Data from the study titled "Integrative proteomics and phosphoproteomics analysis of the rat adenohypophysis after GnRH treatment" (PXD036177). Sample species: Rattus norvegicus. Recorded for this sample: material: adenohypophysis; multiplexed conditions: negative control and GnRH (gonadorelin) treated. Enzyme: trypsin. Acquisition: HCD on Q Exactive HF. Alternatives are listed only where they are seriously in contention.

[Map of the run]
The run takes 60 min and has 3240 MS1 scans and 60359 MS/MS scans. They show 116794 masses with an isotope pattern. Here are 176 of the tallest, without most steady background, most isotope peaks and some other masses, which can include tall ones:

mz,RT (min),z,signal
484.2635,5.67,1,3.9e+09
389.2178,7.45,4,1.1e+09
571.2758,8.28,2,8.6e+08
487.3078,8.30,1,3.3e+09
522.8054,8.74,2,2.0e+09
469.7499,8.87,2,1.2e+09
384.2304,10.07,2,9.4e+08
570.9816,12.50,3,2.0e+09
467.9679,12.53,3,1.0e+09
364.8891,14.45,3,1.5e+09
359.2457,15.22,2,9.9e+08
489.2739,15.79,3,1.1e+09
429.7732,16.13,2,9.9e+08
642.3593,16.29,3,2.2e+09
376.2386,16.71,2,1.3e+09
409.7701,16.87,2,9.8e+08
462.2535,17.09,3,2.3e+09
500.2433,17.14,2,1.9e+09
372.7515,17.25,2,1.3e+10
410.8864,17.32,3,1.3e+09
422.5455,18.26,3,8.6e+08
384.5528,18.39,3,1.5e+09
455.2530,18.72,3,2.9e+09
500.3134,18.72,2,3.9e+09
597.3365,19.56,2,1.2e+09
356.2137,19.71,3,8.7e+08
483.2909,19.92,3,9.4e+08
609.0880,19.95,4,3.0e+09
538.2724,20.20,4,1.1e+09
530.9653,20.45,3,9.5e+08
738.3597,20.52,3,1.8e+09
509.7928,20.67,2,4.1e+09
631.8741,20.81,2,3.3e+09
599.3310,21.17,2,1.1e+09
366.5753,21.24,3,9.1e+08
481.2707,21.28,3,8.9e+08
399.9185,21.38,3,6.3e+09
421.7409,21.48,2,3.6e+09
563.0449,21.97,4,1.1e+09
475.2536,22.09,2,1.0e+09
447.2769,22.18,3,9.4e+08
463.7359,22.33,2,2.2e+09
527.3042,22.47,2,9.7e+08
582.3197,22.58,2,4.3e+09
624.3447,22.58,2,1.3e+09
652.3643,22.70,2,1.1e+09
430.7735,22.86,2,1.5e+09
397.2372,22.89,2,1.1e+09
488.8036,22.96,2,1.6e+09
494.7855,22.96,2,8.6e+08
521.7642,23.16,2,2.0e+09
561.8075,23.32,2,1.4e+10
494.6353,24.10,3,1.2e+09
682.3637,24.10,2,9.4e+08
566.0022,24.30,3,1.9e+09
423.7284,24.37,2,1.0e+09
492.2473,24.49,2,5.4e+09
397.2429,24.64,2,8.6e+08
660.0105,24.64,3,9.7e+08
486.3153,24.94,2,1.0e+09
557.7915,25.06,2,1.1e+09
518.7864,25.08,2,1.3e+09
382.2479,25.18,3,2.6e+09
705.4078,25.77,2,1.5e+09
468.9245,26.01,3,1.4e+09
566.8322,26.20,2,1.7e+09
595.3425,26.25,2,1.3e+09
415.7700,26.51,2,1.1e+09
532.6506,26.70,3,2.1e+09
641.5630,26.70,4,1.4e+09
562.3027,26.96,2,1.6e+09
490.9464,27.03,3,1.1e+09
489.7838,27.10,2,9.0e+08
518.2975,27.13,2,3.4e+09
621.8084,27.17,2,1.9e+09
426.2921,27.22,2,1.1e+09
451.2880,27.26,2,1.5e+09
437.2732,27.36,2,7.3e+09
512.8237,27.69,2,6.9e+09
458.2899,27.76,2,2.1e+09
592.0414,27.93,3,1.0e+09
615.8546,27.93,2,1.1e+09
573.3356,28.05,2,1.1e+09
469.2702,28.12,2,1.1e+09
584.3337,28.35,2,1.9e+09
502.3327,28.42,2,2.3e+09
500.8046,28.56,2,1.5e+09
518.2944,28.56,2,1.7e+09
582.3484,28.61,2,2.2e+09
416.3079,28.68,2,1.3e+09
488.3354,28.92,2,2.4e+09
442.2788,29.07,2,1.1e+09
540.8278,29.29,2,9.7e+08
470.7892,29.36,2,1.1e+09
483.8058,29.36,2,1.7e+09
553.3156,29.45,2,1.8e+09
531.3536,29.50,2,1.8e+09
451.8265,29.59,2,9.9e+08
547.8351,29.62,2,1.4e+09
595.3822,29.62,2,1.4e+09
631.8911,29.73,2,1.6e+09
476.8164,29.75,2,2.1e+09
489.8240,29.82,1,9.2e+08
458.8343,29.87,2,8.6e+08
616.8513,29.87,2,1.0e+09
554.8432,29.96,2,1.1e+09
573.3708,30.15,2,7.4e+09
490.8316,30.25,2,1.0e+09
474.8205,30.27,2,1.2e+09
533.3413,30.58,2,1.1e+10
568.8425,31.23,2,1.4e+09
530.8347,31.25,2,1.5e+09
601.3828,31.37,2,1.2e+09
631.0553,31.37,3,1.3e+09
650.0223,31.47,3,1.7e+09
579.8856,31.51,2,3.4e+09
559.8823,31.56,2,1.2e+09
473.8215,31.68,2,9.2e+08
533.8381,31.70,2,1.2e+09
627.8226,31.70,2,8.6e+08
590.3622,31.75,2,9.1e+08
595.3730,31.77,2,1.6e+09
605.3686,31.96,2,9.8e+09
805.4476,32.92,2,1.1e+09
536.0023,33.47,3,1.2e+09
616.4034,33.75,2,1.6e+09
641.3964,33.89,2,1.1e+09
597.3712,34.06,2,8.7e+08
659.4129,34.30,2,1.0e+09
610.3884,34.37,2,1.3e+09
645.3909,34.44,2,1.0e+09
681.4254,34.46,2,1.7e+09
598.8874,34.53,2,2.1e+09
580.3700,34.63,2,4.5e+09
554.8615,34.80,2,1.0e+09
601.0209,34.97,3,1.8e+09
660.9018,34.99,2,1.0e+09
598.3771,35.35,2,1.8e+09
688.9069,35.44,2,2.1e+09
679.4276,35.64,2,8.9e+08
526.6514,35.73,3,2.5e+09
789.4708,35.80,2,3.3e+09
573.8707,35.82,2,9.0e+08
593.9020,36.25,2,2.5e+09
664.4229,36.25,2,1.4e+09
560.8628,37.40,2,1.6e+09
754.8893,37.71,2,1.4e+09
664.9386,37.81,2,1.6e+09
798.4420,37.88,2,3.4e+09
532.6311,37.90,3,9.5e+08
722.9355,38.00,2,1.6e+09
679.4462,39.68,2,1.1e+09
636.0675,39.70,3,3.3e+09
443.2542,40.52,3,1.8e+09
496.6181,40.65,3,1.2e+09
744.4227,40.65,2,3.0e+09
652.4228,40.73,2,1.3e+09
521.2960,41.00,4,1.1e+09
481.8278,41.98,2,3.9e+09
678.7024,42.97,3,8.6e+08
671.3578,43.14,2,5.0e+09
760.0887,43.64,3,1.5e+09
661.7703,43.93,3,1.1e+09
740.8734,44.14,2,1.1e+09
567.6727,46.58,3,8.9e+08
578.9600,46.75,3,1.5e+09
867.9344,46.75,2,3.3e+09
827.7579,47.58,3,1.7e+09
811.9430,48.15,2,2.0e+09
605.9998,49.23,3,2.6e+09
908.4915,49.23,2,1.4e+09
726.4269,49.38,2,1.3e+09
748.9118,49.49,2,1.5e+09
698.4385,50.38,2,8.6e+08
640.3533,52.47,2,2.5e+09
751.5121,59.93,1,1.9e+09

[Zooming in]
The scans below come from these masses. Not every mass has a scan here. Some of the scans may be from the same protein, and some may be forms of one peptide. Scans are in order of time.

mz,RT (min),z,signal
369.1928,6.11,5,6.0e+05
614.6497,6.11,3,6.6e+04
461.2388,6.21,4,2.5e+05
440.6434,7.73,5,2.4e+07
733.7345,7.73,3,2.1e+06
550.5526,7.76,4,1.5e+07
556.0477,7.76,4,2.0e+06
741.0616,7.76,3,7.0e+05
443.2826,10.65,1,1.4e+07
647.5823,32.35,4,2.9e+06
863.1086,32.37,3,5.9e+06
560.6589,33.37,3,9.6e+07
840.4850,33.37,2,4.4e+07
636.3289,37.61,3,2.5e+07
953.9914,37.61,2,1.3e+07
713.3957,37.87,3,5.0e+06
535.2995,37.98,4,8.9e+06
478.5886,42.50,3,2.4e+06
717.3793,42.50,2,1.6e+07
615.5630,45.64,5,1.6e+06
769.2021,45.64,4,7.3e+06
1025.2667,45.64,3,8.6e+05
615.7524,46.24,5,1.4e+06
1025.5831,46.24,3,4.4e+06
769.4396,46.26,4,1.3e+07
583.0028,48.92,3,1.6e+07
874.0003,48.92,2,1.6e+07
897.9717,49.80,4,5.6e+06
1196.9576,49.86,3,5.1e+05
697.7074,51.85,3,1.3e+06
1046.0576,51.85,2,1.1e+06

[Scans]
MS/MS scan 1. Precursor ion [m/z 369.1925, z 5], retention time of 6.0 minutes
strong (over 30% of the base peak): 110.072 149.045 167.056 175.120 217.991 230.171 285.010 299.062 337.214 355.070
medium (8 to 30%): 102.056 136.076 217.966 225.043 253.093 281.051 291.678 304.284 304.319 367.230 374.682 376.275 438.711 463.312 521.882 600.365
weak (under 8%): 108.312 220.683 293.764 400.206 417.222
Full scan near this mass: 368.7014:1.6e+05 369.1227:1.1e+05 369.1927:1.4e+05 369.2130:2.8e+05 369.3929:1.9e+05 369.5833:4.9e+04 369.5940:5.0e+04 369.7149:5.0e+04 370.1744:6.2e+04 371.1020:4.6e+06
Fragment matches:
376.275: y1
463.312: y2
600.365: y3
367.230: b1
374.682: b4++
291.678: y3-H2O++
102.056: immonium E
110.072: immonium H
230.171: cleaved tag
Peptide: (tmt)-HHEDEIDHHSK(tmt)
Assignment confidence: confident, 99%
Source protein: ATPase inhibitor, mitochondrial (Atp5if1, Q03344)

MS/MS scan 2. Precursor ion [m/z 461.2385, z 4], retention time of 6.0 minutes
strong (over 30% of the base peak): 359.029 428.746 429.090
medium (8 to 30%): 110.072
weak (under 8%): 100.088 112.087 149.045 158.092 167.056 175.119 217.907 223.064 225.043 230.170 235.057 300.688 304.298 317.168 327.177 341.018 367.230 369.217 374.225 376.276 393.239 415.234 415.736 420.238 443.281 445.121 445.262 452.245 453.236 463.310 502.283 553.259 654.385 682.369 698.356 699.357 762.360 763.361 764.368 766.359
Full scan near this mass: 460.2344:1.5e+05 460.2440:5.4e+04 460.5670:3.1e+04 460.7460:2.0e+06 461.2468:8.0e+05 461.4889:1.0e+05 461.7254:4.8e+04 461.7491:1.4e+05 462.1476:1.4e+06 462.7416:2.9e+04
The same neutral mass as scan 1, in a different charge state and at about the same time. Recurring here: scan 1's b1, y1 and y2.
Fragment matches:
376.276: y1
463.310: y2
300.688: y3++
369.217: y4++
367.230: b1
317.168: b3++
553.259: b7++
110.072: immonium H
230.170: cleaved tag
Peptide: (tmt)-HHEDEIDHHSK(tmt)
Assignment confidence: probable, 90%
Source protein: ATPase inhibitor, mitochondrial (Atp5if1, Q03344)

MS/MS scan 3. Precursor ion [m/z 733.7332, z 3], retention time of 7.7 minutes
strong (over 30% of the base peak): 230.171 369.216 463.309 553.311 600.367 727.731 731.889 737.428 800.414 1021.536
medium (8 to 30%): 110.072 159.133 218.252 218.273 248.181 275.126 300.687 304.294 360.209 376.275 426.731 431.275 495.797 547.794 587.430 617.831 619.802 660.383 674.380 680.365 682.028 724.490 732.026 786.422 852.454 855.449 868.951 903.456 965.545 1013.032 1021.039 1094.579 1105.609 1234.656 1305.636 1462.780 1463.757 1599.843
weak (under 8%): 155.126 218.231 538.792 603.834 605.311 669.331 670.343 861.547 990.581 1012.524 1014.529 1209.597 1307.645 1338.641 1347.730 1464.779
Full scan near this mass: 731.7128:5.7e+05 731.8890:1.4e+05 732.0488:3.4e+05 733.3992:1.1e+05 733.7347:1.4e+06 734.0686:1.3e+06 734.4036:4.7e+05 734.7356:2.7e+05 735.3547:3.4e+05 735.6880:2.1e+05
Compared with scan 1, the neutral mass is about 357.25 Da heavier. Shared peaks include that scan's y1, y2 and y3. Shifted by that mass, divided by the ion's charge: that scan's b1 to 724.490 (b2 here), b4++ to 553.311 (b5++ here).
Fragment matches:
376.275: y1
463.309: y2
600.367: y3
300.687: y3++
737.428: y4
369.216: y4++
852.454: y5
426.731: y5++
965.545: y6
1094.579: y7
547.794: y7++
1209.597: y8
605.311: y8++
1338.641: y9
587.430: b1
724.490: b2
861.547: b3
431.275: b3++
990.581: b4
495.797: b4++
1105.609: b5
553.311: b5++
1234.656: b6
617.831: b6++
1347.730: b7
674.380: b7++
1462.780: b8
731.889: b8++
1599.843: b9
800.414: b9++
868.951: b10++
360.209: y4-H2O++
538.792: y7-H2O++
903.456: b11-H2O++
727.731: parent-H2O+++
275.126: internal HH
110.072: immonium H
230.171: cleaved tag
Peptide: (tmt)-K(tmt)HHEDEIDHHSK(tmt)
Assignment confidence: confident, 99%
Source protein: ATPase inhibitor, mitochondrial (Atp5if1, Q03344)

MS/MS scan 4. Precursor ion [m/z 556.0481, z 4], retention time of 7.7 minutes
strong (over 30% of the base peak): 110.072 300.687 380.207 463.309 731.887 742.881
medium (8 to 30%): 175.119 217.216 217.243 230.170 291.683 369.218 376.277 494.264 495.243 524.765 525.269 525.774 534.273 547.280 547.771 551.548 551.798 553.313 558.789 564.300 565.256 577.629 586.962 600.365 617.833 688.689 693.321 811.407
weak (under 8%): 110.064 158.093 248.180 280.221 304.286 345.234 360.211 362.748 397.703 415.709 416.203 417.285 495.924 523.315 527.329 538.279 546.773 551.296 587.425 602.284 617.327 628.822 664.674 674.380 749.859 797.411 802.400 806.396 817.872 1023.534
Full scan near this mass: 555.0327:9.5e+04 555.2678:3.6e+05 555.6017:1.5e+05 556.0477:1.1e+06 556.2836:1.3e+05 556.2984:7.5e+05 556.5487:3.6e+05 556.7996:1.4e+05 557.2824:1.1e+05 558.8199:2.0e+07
Against scan 3, the neutral mass is about 21.99 Da heavier. Recurring here: scan 3's b5++, b6++, b7++, y1, y2, y3, y3++ and y4++. Shifted by that mass, divided by the ion's charge: scan 3's b8++ to 742.881, b9++ to 811.407, y7++ to 558.789.
Fragment matches:
376.277: y1
463.309: y2
600.365: y3
300.687: y3++
369.218: y4++
494.264: y6++
558.789: y7++
817.872: y11++
587.425: b1
362.748: b2++
553.313: b5++
617.833: b6++
674.380: b7++
742.881: b8++
811.407: b9++
586.962: b10+++
291.683: y3-H2O++
360.211: y4-H2O++
802.400: b9-H2O++
551.548: parent-H2O++++
551.798: parent-NH3++++
110.072: immonium H
230.170: cleaved tag
Peptide: (tmt)-K(tmt)HHEDEIDHHSK(tmt) and a sodium ion in place of a proton (+21.982 Da), position not fixed by the fragments
Assignment confidence: probable, 90%
Source protein: ATPase inhibitor, mitochondrial (Atp5if1, Q03344)

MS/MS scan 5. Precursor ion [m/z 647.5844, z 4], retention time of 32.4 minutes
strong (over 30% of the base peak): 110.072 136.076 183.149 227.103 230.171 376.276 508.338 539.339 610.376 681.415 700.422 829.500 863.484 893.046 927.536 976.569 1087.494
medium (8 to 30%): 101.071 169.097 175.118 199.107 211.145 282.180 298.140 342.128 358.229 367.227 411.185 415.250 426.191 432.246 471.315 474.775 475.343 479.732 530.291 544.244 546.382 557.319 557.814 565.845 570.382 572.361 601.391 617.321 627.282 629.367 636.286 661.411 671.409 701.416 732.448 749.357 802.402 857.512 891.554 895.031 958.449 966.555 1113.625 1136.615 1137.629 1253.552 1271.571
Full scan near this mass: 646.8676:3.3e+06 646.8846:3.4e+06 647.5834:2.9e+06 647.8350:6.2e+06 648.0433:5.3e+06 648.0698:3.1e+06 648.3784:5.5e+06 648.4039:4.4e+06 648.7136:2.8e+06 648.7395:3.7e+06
Fragment matches:
376.276: y1
539.339: y2
610.376: y3
681.415: y4
891.554: y6
367.227: b1
530.291: b2
617.321: b3
958.449: b6
479.732: b6++
1087.494: b7
544.244: b7++
1271.571: b9
636.286: b9++
1253.552: b9-H2O
627.282: b9-H2O++
282.180: internal PIA
298.140: internal PEA
342.128: internal PED
411.185: internal EPSP
101.071: immonium Q
110.072: immonium H
136.076: immonium Y
230.171: cleaved tag
Peptide: (tmt)-HYSPEDEPSPEAQPIAAYK(tmt)
Assignment confidence: confident, 99%
Source protein: AP2-associated protein kinase 1 (Aak1, A0A8I6A6D5)
Probably mixed in: (tmt)-QTIQYIHPADAVK(tmt) (3+), giving y2 475.343, y3 546.382, b3 572.361, y4 661.411, b4 700.422, y5 732.448, y6 829.500, b5 863.484, y7 966.555, b6 976.569, b7 1113.625

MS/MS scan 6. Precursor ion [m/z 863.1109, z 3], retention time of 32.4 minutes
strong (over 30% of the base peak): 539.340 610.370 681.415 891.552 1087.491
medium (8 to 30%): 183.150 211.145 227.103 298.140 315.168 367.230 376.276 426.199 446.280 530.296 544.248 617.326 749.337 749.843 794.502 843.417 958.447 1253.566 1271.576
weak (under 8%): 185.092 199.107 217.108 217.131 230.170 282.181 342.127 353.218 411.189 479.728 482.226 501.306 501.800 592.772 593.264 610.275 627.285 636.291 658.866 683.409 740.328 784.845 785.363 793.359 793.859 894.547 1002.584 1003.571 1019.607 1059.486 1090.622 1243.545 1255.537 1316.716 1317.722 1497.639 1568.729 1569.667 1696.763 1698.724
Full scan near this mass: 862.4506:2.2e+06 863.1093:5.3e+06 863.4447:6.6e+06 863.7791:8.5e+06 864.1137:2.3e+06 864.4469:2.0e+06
The same neutral mass as scan 5, at another charge and at about the same time. The peaks in common include scan 5's b7++, b9, b9++, y1, y2, y3, y4 and y6.
Fragment matches:
376.276: y1
539.340: y2
610.370: y3
681.415: y4
794.502: y5
891.552: y6
446.280: y6++
1019.607: y7
658.866: y10++
367.230: b1
530.296: b2
617.326: b3
843.417: b5
958.447: b6
479.728: b6++
1087.491: b7
544.248: b7++
592.772: b8++
1271.576: b9
636.291: b9++
749.337: b11++
1568.729: b12
784.845: b12++
1696.763: b13
1002.584: y7-NH3
501.800: y7-NH3++
1253.566: b9-H2O
627.285: b9-H2O++
740.328: b11-H2O++
183.150: internal PI-CO
185.092: internal SP
199.107: internal PE-CO
211.145: internal PI
227.103: internal PE
282.181: internal PIA
298.140: internal PEA
342.127: internal PED
353.218: internal PIAA
411.189: internal EPSP
426.199: internal PEAQ
482.226: internal PSPEA
230.170: cleaved tag
749.843: b11++ isotope
Peptide: (tmt)-HYSPEDEPSPEAQPIAAYK(tmt)
Assignment confidence: confident, 99%
Source protein: AP2-associated protein kinase 1 (Aak1, A0A8I6A6D5)

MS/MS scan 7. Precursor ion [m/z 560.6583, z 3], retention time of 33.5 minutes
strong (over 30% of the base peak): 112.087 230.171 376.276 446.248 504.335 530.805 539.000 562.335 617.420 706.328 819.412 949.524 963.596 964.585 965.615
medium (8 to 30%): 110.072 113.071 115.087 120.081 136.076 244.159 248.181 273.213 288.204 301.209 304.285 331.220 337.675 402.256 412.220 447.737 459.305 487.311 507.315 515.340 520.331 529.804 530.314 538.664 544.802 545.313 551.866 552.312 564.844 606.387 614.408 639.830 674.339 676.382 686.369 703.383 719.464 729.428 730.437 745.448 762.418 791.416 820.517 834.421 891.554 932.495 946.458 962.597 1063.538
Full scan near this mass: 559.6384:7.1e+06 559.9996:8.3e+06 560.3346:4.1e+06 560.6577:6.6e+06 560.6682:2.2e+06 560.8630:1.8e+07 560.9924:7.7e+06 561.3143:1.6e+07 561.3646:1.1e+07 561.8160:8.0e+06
Fragment matches:
376.276: y1
504.335: y2
617.420: y3
545.313: b3
703.383: b5
1063.538: b9
487.311: y2-NH3
244.159: y2-NH3++
230.171: cleaved tag
Peptide: (tmt)-SLDTGSSSVLQK(tmt)
Assignment confidence: confident, 99%
Source protein: Swi5-dependent recombination DNA repair protein 1 homolog (Sfr1, Q6TXG9)

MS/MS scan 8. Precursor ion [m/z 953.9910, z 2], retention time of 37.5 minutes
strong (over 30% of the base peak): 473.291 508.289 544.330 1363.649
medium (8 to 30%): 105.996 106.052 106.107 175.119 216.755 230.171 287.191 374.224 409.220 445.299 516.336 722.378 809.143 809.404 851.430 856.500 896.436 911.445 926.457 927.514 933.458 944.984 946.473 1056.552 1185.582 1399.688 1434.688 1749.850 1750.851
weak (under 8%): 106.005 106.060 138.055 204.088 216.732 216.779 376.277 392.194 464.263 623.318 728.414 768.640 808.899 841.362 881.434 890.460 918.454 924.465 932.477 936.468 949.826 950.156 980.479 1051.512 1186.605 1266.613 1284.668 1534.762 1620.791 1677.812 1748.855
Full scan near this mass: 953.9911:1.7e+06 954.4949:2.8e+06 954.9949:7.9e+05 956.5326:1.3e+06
Fragment matches:
175.119: y1
409.220: y3
508.289: y4
623.318: y5
722.378: y6
851.430: y7
980.479: y8
1051.512: y9
1266.613: y11
1363.649: y12
1434.688: y13
1620.791: y15
287.191: b1
374.224: b2
473.291: b3
544.330: b4
728.414: b6
927.514: b8
1056.552: b9
1185.582: b10
1284.668: b11
1399.688: b12
392.194: y3-NH3
445.299: a3
516.336: a4
944.984: parent-H2O++
230.171: cleaved tag
Peptide: (tmt)-GSVAPSQAEEVDVFSR
Assignment confidence: confident, 99%
Source protein: AP2-associated protein kinase 1 (Aak1, A0A8I6A6D5)

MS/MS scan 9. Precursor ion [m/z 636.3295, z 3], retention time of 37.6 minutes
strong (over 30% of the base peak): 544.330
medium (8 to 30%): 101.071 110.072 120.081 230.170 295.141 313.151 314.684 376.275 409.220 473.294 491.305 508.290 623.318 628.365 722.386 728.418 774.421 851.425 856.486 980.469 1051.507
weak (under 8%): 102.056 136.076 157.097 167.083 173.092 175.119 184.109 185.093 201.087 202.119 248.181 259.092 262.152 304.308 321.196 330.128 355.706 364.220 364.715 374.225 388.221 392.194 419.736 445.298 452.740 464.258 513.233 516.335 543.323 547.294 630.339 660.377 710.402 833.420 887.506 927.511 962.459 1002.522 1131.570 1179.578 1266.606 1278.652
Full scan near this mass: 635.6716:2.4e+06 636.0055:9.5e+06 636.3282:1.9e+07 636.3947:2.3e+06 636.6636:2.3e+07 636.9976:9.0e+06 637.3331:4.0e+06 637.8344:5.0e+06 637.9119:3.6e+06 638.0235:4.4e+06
The same neutral mass as scan 8, in a different charge state and at about the same time. The peaks in common include that scan's y3, y4, y5, y6, y7, y8, y9 and y11.
Fragment matches:
175.119: y1
262.152: y2
409.220: y3
508.290: y4
623.318: y5
722.386: y6
851.425: y7
980.469: y8
1051.507: y9
1179.578: y10
1266.606: y11
374.225: b2
473.294: b3
544.330: b4
728.418: b6
856.486: b7
927.511: b8
392.194: y3-NH3
833.420: y7-H2O
962.459: y8-H2O
710.402: b6-H2O
445.298: a3
516.335: a4
157.097: internal PS-CO
167.083: internal PS-H2O
173.092: internal AE-CO
185.093: internal PS
201.087: internal AE
259.092: internal EE
295.141: internal PSQ-H2O
313.151: internal PSQ
330.128: internal AEE
513.233: internal PSQAE
101.071: immonium Q
102.056: immonium E
120.081: immonium F
230.170: cleaved tag
Peptide: (tmt)-GSVAPSQAEEVDVFSR
Assignment confidence: confident, 99%
Source protein: AP2-associated protein kinase 1 (Aak1, A0A8I6A6D5)

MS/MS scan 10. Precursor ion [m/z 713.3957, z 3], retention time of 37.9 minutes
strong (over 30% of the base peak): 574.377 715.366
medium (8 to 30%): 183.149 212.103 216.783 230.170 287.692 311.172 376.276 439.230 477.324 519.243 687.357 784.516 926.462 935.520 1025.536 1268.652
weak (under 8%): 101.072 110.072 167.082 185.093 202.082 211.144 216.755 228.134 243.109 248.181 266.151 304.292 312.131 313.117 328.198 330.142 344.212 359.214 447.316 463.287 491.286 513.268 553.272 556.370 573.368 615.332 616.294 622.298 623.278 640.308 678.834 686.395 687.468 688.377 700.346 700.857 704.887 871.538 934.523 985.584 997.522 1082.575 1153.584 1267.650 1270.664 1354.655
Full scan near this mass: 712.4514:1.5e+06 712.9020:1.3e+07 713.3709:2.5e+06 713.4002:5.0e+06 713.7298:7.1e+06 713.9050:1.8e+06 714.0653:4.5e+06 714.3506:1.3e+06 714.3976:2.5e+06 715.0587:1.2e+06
Fragment matches:
376.276: y1
477.324: y2
574.377: y3
287.692: y3++
687.468: y4
784.516: y5
871.538: y6
985.584: y7
359.214: b1
519.243: b2
616.294: b3
715.366: b4
926.462: b6
1025.536: b7
1153.584: b8
1267.650: b9
1354.655: b10
556.370: y3-H2O
167.082: internal SP-H2O
183.149: internal PI-CO
185.093: internal SP
202.082: internal NS
211.144: internal PI
212.103: internal PN
228.134: internal VQ
243.109: internal QN
311.172: internal VPN
312.131: internal QNS-H2O
330.142: internal QNS
439.230: internal PNVQ
553.272: internal PNVQN
640.308: internal PNVQNS
101.072: immonium Q
230.170: cleaved tag
1268.652: b9 isotope
Peptide: (tmt)-EC(cam)PVPNVQNSPIPTK(tmt)
Assignment confidence: confident, 99%
Source protein: AP2-associated protein kinase 1 (Aak1, A0A8I6A6D5)

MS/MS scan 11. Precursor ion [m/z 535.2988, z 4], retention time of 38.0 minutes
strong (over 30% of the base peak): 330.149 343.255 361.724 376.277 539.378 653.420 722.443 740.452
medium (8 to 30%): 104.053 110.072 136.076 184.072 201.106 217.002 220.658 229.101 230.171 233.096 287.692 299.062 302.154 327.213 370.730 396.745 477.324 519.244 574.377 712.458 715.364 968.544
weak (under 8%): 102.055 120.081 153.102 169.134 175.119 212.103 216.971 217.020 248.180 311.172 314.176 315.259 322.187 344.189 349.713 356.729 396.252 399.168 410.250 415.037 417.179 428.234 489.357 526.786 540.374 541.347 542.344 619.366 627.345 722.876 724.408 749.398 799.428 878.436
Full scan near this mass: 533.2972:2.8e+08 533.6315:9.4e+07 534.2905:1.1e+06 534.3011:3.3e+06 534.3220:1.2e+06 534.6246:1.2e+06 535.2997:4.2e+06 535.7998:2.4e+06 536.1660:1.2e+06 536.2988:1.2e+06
Same neutral mass as scan 10, at another charge and at about the same time. The peaks in common include that scan's b2, b4, y1, y2, y3 and y3++.
Fragment matches:
376.277: y1
477.324: y2
574.377: y3
287.692: y3++
519.244: b2
715.364: b4
102.055: immonium E
230.171: cleaved tag
Peptide: (tmt)-EC(cam)PVPNVQNSPIPTK(tmt)
Assignment confidence: probable, 90%
Source protein: AP2-associated protein kinase 1 (Aak1, A0A8I6A6D5)

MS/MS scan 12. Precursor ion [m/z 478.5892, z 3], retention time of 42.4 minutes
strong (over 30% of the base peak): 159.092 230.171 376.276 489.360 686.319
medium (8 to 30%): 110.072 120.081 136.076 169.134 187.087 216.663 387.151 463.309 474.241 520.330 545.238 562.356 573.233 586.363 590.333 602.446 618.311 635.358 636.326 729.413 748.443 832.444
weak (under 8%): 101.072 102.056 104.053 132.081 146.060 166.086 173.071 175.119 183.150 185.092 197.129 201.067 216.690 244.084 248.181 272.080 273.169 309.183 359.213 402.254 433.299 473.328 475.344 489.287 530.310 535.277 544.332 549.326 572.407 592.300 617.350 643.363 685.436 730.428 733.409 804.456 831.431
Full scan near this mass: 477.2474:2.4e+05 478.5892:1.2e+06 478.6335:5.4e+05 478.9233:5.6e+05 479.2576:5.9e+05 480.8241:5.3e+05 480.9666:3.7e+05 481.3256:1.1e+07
Fragment matches:
376.276: y1
562.356: y2
359.213: b1
474.241: b2
686.319: b4
273.169: y2-NH3++
730.428: y3-H2O
102.056: immonium E
159.092: immonium W
230.171: cleaved tag
Peptide: (tmt)-EDPDWWK(tmt)
Assignment confidence: confident, 99%
Source protein: Intersectin-1 (Itsn1, Q9WVE9)
Probably mixed in: (tmt)-SMSTPVILK(tmt) (3+), giving y2 489.360, b3 535.277, y3 602.446, b4 636.326, b6 832.444

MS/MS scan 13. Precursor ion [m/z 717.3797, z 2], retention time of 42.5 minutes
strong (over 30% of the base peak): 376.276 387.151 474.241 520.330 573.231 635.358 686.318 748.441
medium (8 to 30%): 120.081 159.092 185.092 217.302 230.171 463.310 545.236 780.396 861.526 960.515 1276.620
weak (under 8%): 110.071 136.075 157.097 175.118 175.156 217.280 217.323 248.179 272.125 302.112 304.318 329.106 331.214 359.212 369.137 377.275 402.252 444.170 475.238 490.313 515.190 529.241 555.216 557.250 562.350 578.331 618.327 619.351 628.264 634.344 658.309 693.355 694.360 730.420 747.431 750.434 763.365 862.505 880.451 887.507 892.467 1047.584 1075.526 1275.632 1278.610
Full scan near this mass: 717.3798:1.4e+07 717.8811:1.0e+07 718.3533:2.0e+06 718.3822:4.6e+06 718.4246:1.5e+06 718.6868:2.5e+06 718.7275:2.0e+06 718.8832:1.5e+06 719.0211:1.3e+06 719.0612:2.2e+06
Same neutral mass as scan 12, in a different charge state and at about the same time. Recurring here: scan 12's b1, b2, b4, y1 and y2.
Fragment matches:
376.276: y1
562.350: y2
748.441: y3
960.515: y5
1075.526: y6
359.212: b1
474.241: b2
686.318: b4
730.420: y3-H2O
331.214: a1
159.092: immonium W
230.171: cleaved tag
Peptide: (tmt)-EDPDWWK(tmt)
Assignment confidence: confident, 98%
Source protein: Intersectin-1 (Itsn1, Q9WVE9)

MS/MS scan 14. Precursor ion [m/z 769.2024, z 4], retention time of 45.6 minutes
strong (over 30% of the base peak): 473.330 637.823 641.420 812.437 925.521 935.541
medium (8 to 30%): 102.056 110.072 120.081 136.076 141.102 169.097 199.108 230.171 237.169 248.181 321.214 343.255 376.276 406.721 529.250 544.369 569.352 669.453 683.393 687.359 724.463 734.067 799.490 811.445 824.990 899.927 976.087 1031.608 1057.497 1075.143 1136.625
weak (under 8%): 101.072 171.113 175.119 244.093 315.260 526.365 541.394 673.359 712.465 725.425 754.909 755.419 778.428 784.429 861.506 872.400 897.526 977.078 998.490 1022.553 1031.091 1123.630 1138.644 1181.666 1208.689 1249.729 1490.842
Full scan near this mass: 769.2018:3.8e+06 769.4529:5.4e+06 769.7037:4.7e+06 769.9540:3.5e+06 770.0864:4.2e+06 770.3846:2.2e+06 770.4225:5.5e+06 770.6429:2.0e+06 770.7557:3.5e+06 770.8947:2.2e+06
Fragment matches:
376.276: y1
473.330: y2
237.169: y2++
544.369: y3
641.420: y4
321.214: y4++
799.490: y6
976.087: y15++
1075.143: y17++
343.255: b1
569.352: b3
683.393: b4
812.437: b5
925.521: b6
1123.630: b8
824.990: b11++
1031.091: b15++
1181.666: b18++
315.260: a1
897.526: a6
141.102: internal PA-CO
169.097: internal PA
171.113: internal PT-CO
199.108: internal PT
244.093: internal EN
724.463: internal PTPAK(tmt)
102.056: immonium E
230.171: cleaved tag
Peptide: (tmt)-IPENEIPTPAK(tmt)PVTDLTSAPAPK(tmt)
Assignment confidence: confident, 99%
Source protein: Intersectin-1 (Itsn1, Q9WVE9)

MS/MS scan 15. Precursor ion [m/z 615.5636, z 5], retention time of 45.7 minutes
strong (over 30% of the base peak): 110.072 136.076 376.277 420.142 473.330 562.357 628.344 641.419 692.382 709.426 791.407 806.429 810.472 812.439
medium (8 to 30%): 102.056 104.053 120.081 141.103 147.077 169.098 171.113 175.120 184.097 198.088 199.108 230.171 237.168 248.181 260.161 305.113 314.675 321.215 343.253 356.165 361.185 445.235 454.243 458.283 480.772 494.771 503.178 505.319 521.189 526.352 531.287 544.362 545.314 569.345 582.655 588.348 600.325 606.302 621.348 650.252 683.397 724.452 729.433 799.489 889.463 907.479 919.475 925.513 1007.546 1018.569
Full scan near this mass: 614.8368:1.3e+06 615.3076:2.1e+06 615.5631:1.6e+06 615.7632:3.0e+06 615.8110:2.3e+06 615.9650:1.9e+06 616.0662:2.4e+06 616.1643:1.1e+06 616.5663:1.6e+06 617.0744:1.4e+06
Same neutral mass as scan 14, in a different charge state and at about the same time. Shared peaks include scan 14's b6, y1, y2, y2++, y3, y4, y4++ and y6.
Fragment matches:
376.277: y1
473.330: y2
237.168: y2++
544.362: y3
641.419: y4
321.215: y4++
799.489: y6
343.253: b1
569.345: b3
683.397: b4
812.439: b5
925.513: b6
526.352: y3-H2O
724.452: internal PTPAK(tmt)
102.056: immonium E
230.171: cleaved tag
Peptide: (tmt)-IPENEIPTPAK(tmt)PVTDLTSAPAPK(tmt)
Assignment confidence: probable, 90%
Source protein: Intersectin-1 (Itsn1, Q9WVE9)
Probably mixed in: (tmt)-DLYANTVLSGGTTM(ox)YPGIADR (4+), giving y1 175.120, y3 361.185, b2 458.283, y5 531.287, b3 621.348, y6 628.344, b4 692.382, y7 791.407, b5 806.429, b6 907.479

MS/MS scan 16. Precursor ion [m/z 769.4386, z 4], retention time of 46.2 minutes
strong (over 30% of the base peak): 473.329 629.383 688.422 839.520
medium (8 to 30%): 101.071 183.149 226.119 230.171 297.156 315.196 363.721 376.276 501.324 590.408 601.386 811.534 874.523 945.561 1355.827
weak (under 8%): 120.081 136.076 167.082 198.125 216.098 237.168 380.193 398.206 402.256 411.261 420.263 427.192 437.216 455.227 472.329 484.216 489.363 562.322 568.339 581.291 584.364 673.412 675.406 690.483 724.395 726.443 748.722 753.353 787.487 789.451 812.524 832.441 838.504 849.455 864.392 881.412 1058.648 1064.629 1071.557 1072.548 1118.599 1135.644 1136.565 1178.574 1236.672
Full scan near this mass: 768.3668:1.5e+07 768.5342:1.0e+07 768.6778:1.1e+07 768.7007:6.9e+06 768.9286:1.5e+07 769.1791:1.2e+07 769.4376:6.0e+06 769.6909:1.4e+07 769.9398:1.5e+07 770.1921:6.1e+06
Fragment matches:
376.276: y1
473.329: y2
237.168: y2++
601.386: y3
688.422: y4
787.487: y5
874.523: y6
945.561: y7
1058.648: y8
1355.827: y11
1118.599: y20++
402.256: b2
501.324: b3
629.383: b4
726.443: b5
839.520: b6
1064.629: b8
584.364: y3-NH3
198.125: internal QP-CO
216.098: internal SQ
226.119: internal QP
297.156: internal PQA
398.206: internal PQAT
411.261: internal PSLL
427.192: internal PSNQ
455.227: internal PQATG
101.071: immonium Q
230.171: cleaved tag
Peptide: (tmt)-ATVQPLPQATGPSNQPSLLASVSQPK(tmt)
Assignment confidence: confident, 99%
Source protein: AP2-associated protein kinase 1 (Aak1, A0A8I6A6D5)

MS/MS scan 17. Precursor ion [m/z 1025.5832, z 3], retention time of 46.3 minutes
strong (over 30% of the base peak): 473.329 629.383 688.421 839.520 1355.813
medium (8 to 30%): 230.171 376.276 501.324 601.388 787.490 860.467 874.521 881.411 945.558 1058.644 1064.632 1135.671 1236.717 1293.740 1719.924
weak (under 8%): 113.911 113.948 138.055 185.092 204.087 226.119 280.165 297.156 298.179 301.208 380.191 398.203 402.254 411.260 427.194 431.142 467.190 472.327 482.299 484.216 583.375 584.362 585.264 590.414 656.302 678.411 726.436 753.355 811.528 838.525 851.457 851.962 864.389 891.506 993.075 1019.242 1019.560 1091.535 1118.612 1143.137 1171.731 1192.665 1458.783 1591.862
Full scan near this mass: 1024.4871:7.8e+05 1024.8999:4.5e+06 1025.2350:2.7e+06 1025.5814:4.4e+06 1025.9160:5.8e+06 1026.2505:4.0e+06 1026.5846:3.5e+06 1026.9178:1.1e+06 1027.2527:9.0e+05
Same neutral mass as scan 16, at another charge and at about the same time. Shared peaks include scan 16's y3, y4, y5, y6, y7, y8, y11 and y20++.
Fragment matches:
376.276: y1
473.329: y2
601.388: y3
688.421: y4
787.490: y5
874.521: y6
945.558: y7
1058.644: y8
1171.731: y9
1355.813: y11
678.411: y11++
891.506: y15++
1118.612: y20++
301.208: b1
402.254: b2
501.324: b3
629.383: b4
726.436: b5
839.520: b6
1064.632: b8
1135.671: b9
1236.717: b10
1293.740: b11
1591.862: b14
1719.924: b15
583.375: y3-H2O
584.362: y3-NH3
811.528: a6
185.092: internal PS
226.119: internal QP
280.165: internal PSL-H2O
297.156: internal PQA
298.179: internal PSL
398.203: internal PQAT
411.260: internal PSLL
427.194: internal PSNQ
482.299: internal PSLLA
230.171: cleaved tag
Peptide: (tmt)-ATVQPLPQATGPSNQPSLLASVSQPK(tmt)
Assignment confidence: confident, 99%
Source protein: AP2-associated protein kinase 1 (Aak1, A0A8I6A6D5)

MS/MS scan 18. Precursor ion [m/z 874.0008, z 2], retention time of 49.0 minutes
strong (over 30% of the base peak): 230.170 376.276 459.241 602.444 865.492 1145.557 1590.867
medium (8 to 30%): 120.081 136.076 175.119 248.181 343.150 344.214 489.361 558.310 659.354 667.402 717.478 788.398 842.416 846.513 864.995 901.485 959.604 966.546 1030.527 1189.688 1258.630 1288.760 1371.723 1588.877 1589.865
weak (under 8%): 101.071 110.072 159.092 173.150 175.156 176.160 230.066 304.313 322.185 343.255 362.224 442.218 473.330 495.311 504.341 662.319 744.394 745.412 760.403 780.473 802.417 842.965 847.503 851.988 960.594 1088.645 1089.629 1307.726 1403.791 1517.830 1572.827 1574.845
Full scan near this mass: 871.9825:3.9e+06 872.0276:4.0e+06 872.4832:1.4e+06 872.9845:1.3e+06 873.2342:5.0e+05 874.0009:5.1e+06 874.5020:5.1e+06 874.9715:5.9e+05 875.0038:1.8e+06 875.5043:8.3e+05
Fragment matches:
376.276: y1
489.361: y2
602.444: y3
717.478: y4
846.513: y5
959.604: y6
1088.645: y7
1189.688: y8
1288.760: y9
1403.791: y10
344.214: b1
459.241: b2
558.310: b3
659.354: b4
788.398: b5
901.485: b6
1030.527: b7
1145.557: b8
1258.630: b9
1371.723: b10
442.218: b2-NH3
760.403: a5
864.995: parent-H2O++
865.492: parent-NH3++
230.170: cleaved tag
Peptide: (tmt)-NDVTELEDLIK(tmt)
Assignment confidence: confident, 99%
Source protein: Swi5-dependent recombination DNA repair protein 1 homolog (Sfr1, Q6TXG9)

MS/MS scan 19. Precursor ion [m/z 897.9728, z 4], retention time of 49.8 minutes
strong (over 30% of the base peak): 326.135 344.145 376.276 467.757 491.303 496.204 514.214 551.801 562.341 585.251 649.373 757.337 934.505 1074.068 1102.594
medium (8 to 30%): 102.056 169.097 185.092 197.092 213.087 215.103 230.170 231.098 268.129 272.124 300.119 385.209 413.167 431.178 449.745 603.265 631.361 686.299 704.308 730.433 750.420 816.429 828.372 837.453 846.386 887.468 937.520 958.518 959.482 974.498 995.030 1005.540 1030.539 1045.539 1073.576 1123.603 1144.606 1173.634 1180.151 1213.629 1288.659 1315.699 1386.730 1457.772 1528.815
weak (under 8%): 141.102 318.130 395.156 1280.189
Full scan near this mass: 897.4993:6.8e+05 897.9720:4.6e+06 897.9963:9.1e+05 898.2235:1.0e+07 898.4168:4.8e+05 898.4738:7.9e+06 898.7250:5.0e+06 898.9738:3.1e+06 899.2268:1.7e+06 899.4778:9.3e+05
Fragment matches:
376.276: y1
491.303: y2
562.341: y3
649.373: y4
750.420: y5
837.453: y6
934.505: y7
467.757: y7++
1005.540: y8
1102.594: y9
551.801: y9++
1173.634: y10
1288.659: y11
937.520: y14++
995.030: y15++
1074.068: y17++
1123.603: y18++
1180.151: y19++
1280.189: y21++
1315.699: y22++
215.103: b2
344.145: b3
431.178: b4
603.265: b6
704.308: b7
846.386: b9
631.361: y4-H2O
197.092: b2-H2O
326.135: b3-H2O
413.167: b4-H2O
514.214: b5-H2O
585.251: b6-H2O
686.299: b7-H2O
757.337: b8-H2O
828.372: b9-H2O
141.102: internal AP-CO
169.097: internal AP
185.092: internal PS
213.087: internal TE-H2O
231.098: internal TE
272.124: internal AAE
300.119: internal TES-H2O
318.130: internal TES
385.209: internal IAAE
102.056: immonium E
230.170: cleaved tag
Peptide: (ac)-ATESTATAAIAAELVSADK(tmt)VEDAPAPSTSADK(tmt)
Assignment confidence: confident, 99%
Source protein: Nuclear autoantigenic sperm protein (Nasp, Q66HD3)

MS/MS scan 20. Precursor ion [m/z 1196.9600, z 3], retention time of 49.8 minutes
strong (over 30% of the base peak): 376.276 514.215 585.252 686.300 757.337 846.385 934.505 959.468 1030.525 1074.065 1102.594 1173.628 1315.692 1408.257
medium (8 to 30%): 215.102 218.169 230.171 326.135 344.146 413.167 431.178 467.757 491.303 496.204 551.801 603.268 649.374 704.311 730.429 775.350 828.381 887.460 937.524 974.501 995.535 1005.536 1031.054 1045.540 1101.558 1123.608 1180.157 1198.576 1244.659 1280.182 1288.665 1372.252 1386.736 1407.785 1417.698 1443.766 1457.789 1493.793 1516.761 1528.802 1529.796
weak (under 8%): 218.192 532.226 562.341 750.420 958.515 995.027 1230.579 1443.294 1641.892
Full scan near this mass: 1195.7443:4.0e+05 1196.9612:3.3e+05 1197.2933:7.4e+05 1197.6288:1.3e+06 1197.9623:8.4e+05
The same neutral mass as scan 19, in a different charge state and at about the same time. The peaks in common include scan 19's y11, y14++, y15++, y17++, y18++, y19++, y21++ and y22++.
Fragment matches:
376.276: y1
491.303: y2
562.341: y3
649.374: y4
750.420: y5
934.505: y7
467.757: y7++
1005.536: y8
1102.594: y9
551.801: y9++
1173.628: y10
1288.665: y11
1417.698: y12
1516.761: y13
937.524: y14++
995.027: y15++
1074.065: y17++
1123.608: y18++
1180.157: y19++
1244.659: y20++
1280.182: y21++
1315.692: y22++
1372.252: y23++
1407.785: y24++
1443.294: y25++
1493.793: y26++
215.102: b2
344.146: b3
431.178: b4
532.226: b5
603.268: b6
704.311: b7
775.350: b8
846.385: b9
959.468: b10
1030.525: b11
1101.558: b12
1230.579: b13
1529.796: b16
326.135: b3-H2O
413.167: b4-H2O
514.215: b5-H2O
585.252: b6-H2O
686.300: b7-H2O
757.337: b8-H2O
828.381: b9-H2O
230.171: cleaved tag
995.535: y15++ isotope
Peptide: (ac)-ATESTATAAIAAELVSADK(tmt)VEDAPAPSTSADK(tmt)
Assignment confidence: confident, 99%
Source protein: Nuclear autoantigenic sperm protein (Nasp, Q66HD3)

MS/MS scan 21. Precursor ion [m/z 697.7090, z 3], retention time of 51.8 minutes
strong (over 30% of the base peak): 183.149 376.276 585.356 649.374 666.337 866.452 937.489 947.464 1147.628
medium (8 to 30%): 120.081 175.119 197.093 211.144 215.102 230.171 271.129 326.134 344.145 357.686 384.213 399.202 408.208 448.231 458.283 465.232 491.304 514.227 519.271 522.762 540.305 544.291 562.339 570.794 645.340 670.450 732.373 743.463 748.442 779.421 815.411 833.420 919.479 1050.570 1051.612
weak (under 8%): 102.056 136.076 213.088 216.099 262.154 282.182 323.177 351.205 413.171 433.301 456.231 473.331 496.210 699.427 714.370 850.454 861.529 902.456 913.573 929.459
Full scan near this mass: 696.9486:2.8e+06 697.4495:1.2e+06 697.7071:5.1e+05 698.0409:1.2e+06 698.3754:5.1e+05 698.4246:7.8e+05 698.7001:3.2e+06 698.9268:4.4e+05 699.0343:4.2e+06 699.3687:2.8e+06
Relative to scan 20, this peptide measures about 1497.75 Da lighter. The peaks in common include that scan's b2, b3, y1, y2, y3 and y4.
Fragment matches:
376.276: y1
491.304: y2
562.339: y3
649.374: y4
748.442: y5
861.529: y6
215.102: b2
344.145: b3
197.093: b2-H2O
326.134: b3-H2O
413.171: b4-H2O
102.056: immonium E
230.171: cleaved tag
Peptide: (ac)-ATESTATAAIAAELVSADK(tmt)
Assignment confidence: probable, 90%
Source protein: Nuclear autoantigenic sperm protein (Nasp, Q66HD3)
Probably mixed in: (tmt)-GQETSTNPIASIFAWSR (3+), giving y1 175.119, y2 262.154, y3 448.231, y4 519.271, b3 544.291, b4 645.340, y5 666.337, b5 732.373, y6 779.421, b6 833.420, y7 866.452, y8 937.489, b7 947.464, y9 1050.570, y10 1147.628

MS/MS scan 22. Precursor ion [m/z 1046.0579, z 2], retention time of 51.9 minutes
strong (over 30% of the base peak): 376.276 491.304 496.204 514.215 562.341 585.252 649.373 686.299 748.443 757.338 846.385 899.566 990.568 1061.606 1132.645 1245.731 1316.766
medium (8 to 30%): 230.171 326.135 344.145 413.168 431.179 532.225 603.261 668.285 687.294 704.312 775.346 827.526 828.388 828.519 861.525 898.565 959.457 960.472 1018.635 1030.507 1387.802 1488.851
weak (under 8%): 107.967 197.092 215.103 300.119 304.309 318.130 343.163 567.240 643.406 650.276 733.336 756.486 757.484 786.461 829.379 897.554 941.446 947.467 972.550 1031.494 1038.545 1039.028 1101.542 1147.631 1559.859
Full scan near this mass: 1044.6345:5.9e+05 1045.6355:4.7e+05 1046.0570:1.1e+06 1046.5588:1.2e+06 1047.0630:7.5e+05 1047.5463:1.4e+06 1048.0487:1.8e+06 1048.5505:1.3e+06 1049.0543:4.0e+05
The same neutral mass as scan 21, at another charge and at about the same time. Shared peaks include that scan's b2, b3, y1, y2, y3, y4, y5 and y6.
Fragment matches:
376.276: y1
491.304: y2
562.341: y3
649.373: y4
748.443: y5
861.525: y6
990.568: y7
1061.606: y8
1132.645: y9
1245.731: y10
1316.766: y11
1387.802: y12
1488.851: y13
215.103: b2
344.145: b3
431.179: b4
532.225: b5
603.261: b6
704.312: b7
775.346: b8
846.385: b9
1030.507: b11
1101.542: b12
972.550: y7-H2O
197.092: b2-H2O
326.135: b3-H2O
413.168: b4-H2O
514.215: b5-H2O
585.252: b6-H2O
686.299: b7-H2O
757.338: b8-H2O
300.119: internal TES-H2O
318.130: internal TES
230.171: cleaved tag
Peptide: (ac)-ATESTATAAIAAELVSADK(tmt)
Assignment confidence: confident, 99%
Source protein: Nuclear autoantigenic sperm protein (Nasp, Q66HD3)

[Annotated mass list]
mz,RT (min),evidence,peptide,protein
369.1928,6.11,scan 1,(tmt)-HHEDEIDHHSK(tmt),Atp5if1
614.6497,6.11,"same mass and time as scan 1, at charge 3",(tmt)-HHEDEIDHHSK(tmt),Atp5if1
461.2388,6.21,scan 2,(tmt)-HHEDEIDHHSK(tmt),Atp5if1
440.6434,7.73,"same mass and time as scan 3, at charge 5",(tmt)-K(tmt)HHEDEIDHHSK(tmt),Atp5if1
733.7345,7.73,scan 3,(tmt)-K(tmt)HHEDEIDHHSK(tmt),Atp5if1
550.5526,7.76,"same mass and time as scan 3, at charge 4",(tmt)-K(tmt)HHEDEIDHHSK(tmt),Atp5if1
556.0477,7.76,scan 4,"(tmt)-K(tmt)HHEDEIDHHSK(tmt) plus a sodium ion in place of a proton (+21.982 Da), site not determined",Atp5if1
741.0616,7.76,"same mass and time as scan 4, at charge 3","(tmt)-K(tmt)HHEDEIDHHSK(tmt) and a sodium ion in place of a proton (+21.982 Da), position not fixed by the fragments",Atp5if1
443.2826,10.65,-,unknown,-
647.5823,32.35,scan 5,(tmt)-HYSPEDEPSPEAQPIAAYK(tmt),Aak1
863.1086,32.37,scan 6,(tmt)-HYSPEDEPSPEAQPIAAYK(tmt),Aak1
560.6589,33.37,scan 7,(tmt)-SLDTGSSSVLQK(tmt),Sfr1
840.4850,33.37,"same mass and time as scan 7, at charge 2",(tmt)-SLDTGSSSVLQK(tmt),Sfr1
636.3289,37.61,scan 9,(tmt)-GSVAPSQAEEVDVFSR,Aak1
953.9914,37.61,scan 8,(tmt)-GSVAPSQAEEVDVFSR,Aak1
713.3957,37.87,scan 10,(tmt)-EC(cam)PVPNVQNSPIPTK(tmt),Aak1
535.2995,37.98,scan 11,(tmt)-EC(cam)PVPNVQNSPIPTK(tmt),Aak1
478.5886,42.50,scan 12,(tmt)-EDPDWWK(tmt),Itsn1
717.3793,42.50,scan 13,(tmt)-EDPDWWK(tmt),Itsn1
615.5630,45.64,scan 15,(tmt)-IPENEIPTPAK(tmt)PVTDLTSAPAPK(tmt),Itsn1
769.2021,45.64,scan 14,(tmt)-IPENEIPTPAK(tmt)PVTDLTSAPAPK(tmt),Itsn1
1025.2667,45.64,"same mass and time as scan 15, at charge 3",(tmt)-IPENEIPTPAK(tmt)PVTDLTSAPAPK(tmt),Itsn1
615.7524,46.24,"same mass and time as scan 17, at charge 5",(tmt)-ATVQPLPQATGPSNQPSLLASVSQPK(tmt),Aak1
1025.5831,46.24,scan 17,(tmt)-ATVQPLPQATGPSNQPSLLASVSQPK(tmt),Aak1
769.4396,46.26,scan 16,(tmt)-ATVQPLPQATGPSNQPSLLASVSQPK(tmt),Aak1
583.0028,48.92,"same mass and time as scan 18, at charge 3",(tmt)-NDVTELEDLIK(tmt),Sfr1
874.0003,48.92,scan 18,(tmt)-NDVTELEDLIK(tmt),Sfr1
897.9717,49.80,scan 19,(ac)-ATESTATAAIAAELVSADK(tmt)VEDAPAPSTSADK(tmt),Nasp
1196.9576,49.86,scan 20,(ac)-ATESTATAAIAAELVSADK(tmt)VEDAPAPSTSADK(tmt),Nasp
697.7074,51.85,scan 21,(ac)-ATESTATAAIAAELVSADK(tmt),Nasp
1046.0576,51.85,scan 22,(ac)-ATESTATAAIAAELVSADK(tmt),Nasp

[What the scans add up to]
- Scans 1, 2, 3 and 4: 2 peptides of ATPase inhibitor, mitochondrial (Atp5if1, Q03344). These scans cover residues 72-83 of its 107 residues.
- Scans 5, 6, 8, 9, 10, 11, 16 and 17: 4 peptides of AP2-associated protein kinase 1 (Aak1, A0A8I6A6D5). These scans cover residues 318-332, 394-419, 1102-1117 and 1241-1259 of its 1305 residues.
- Scans 7 and 18: 2 peptides of Swi5-dependent recombination DNA repair protein 1 homolog (Sfr1, Q6TXG9). These scans cover residues 135-146 and 188-198 of its 251 residues.
- Scans 12, 13, 14 and 15: 2 peptides of Intersectin-1 (Itsn1, Q9WVE9). These scans cover residues 796-818 and 1180-1186 of its 1713 residues.
- Scans 19, 20, 21 and 22: 2 peptides of Nuclear autoantigenic sperm protein (Nasp, Q66HD3). These scans cover residues 2-33 of its 776 residues.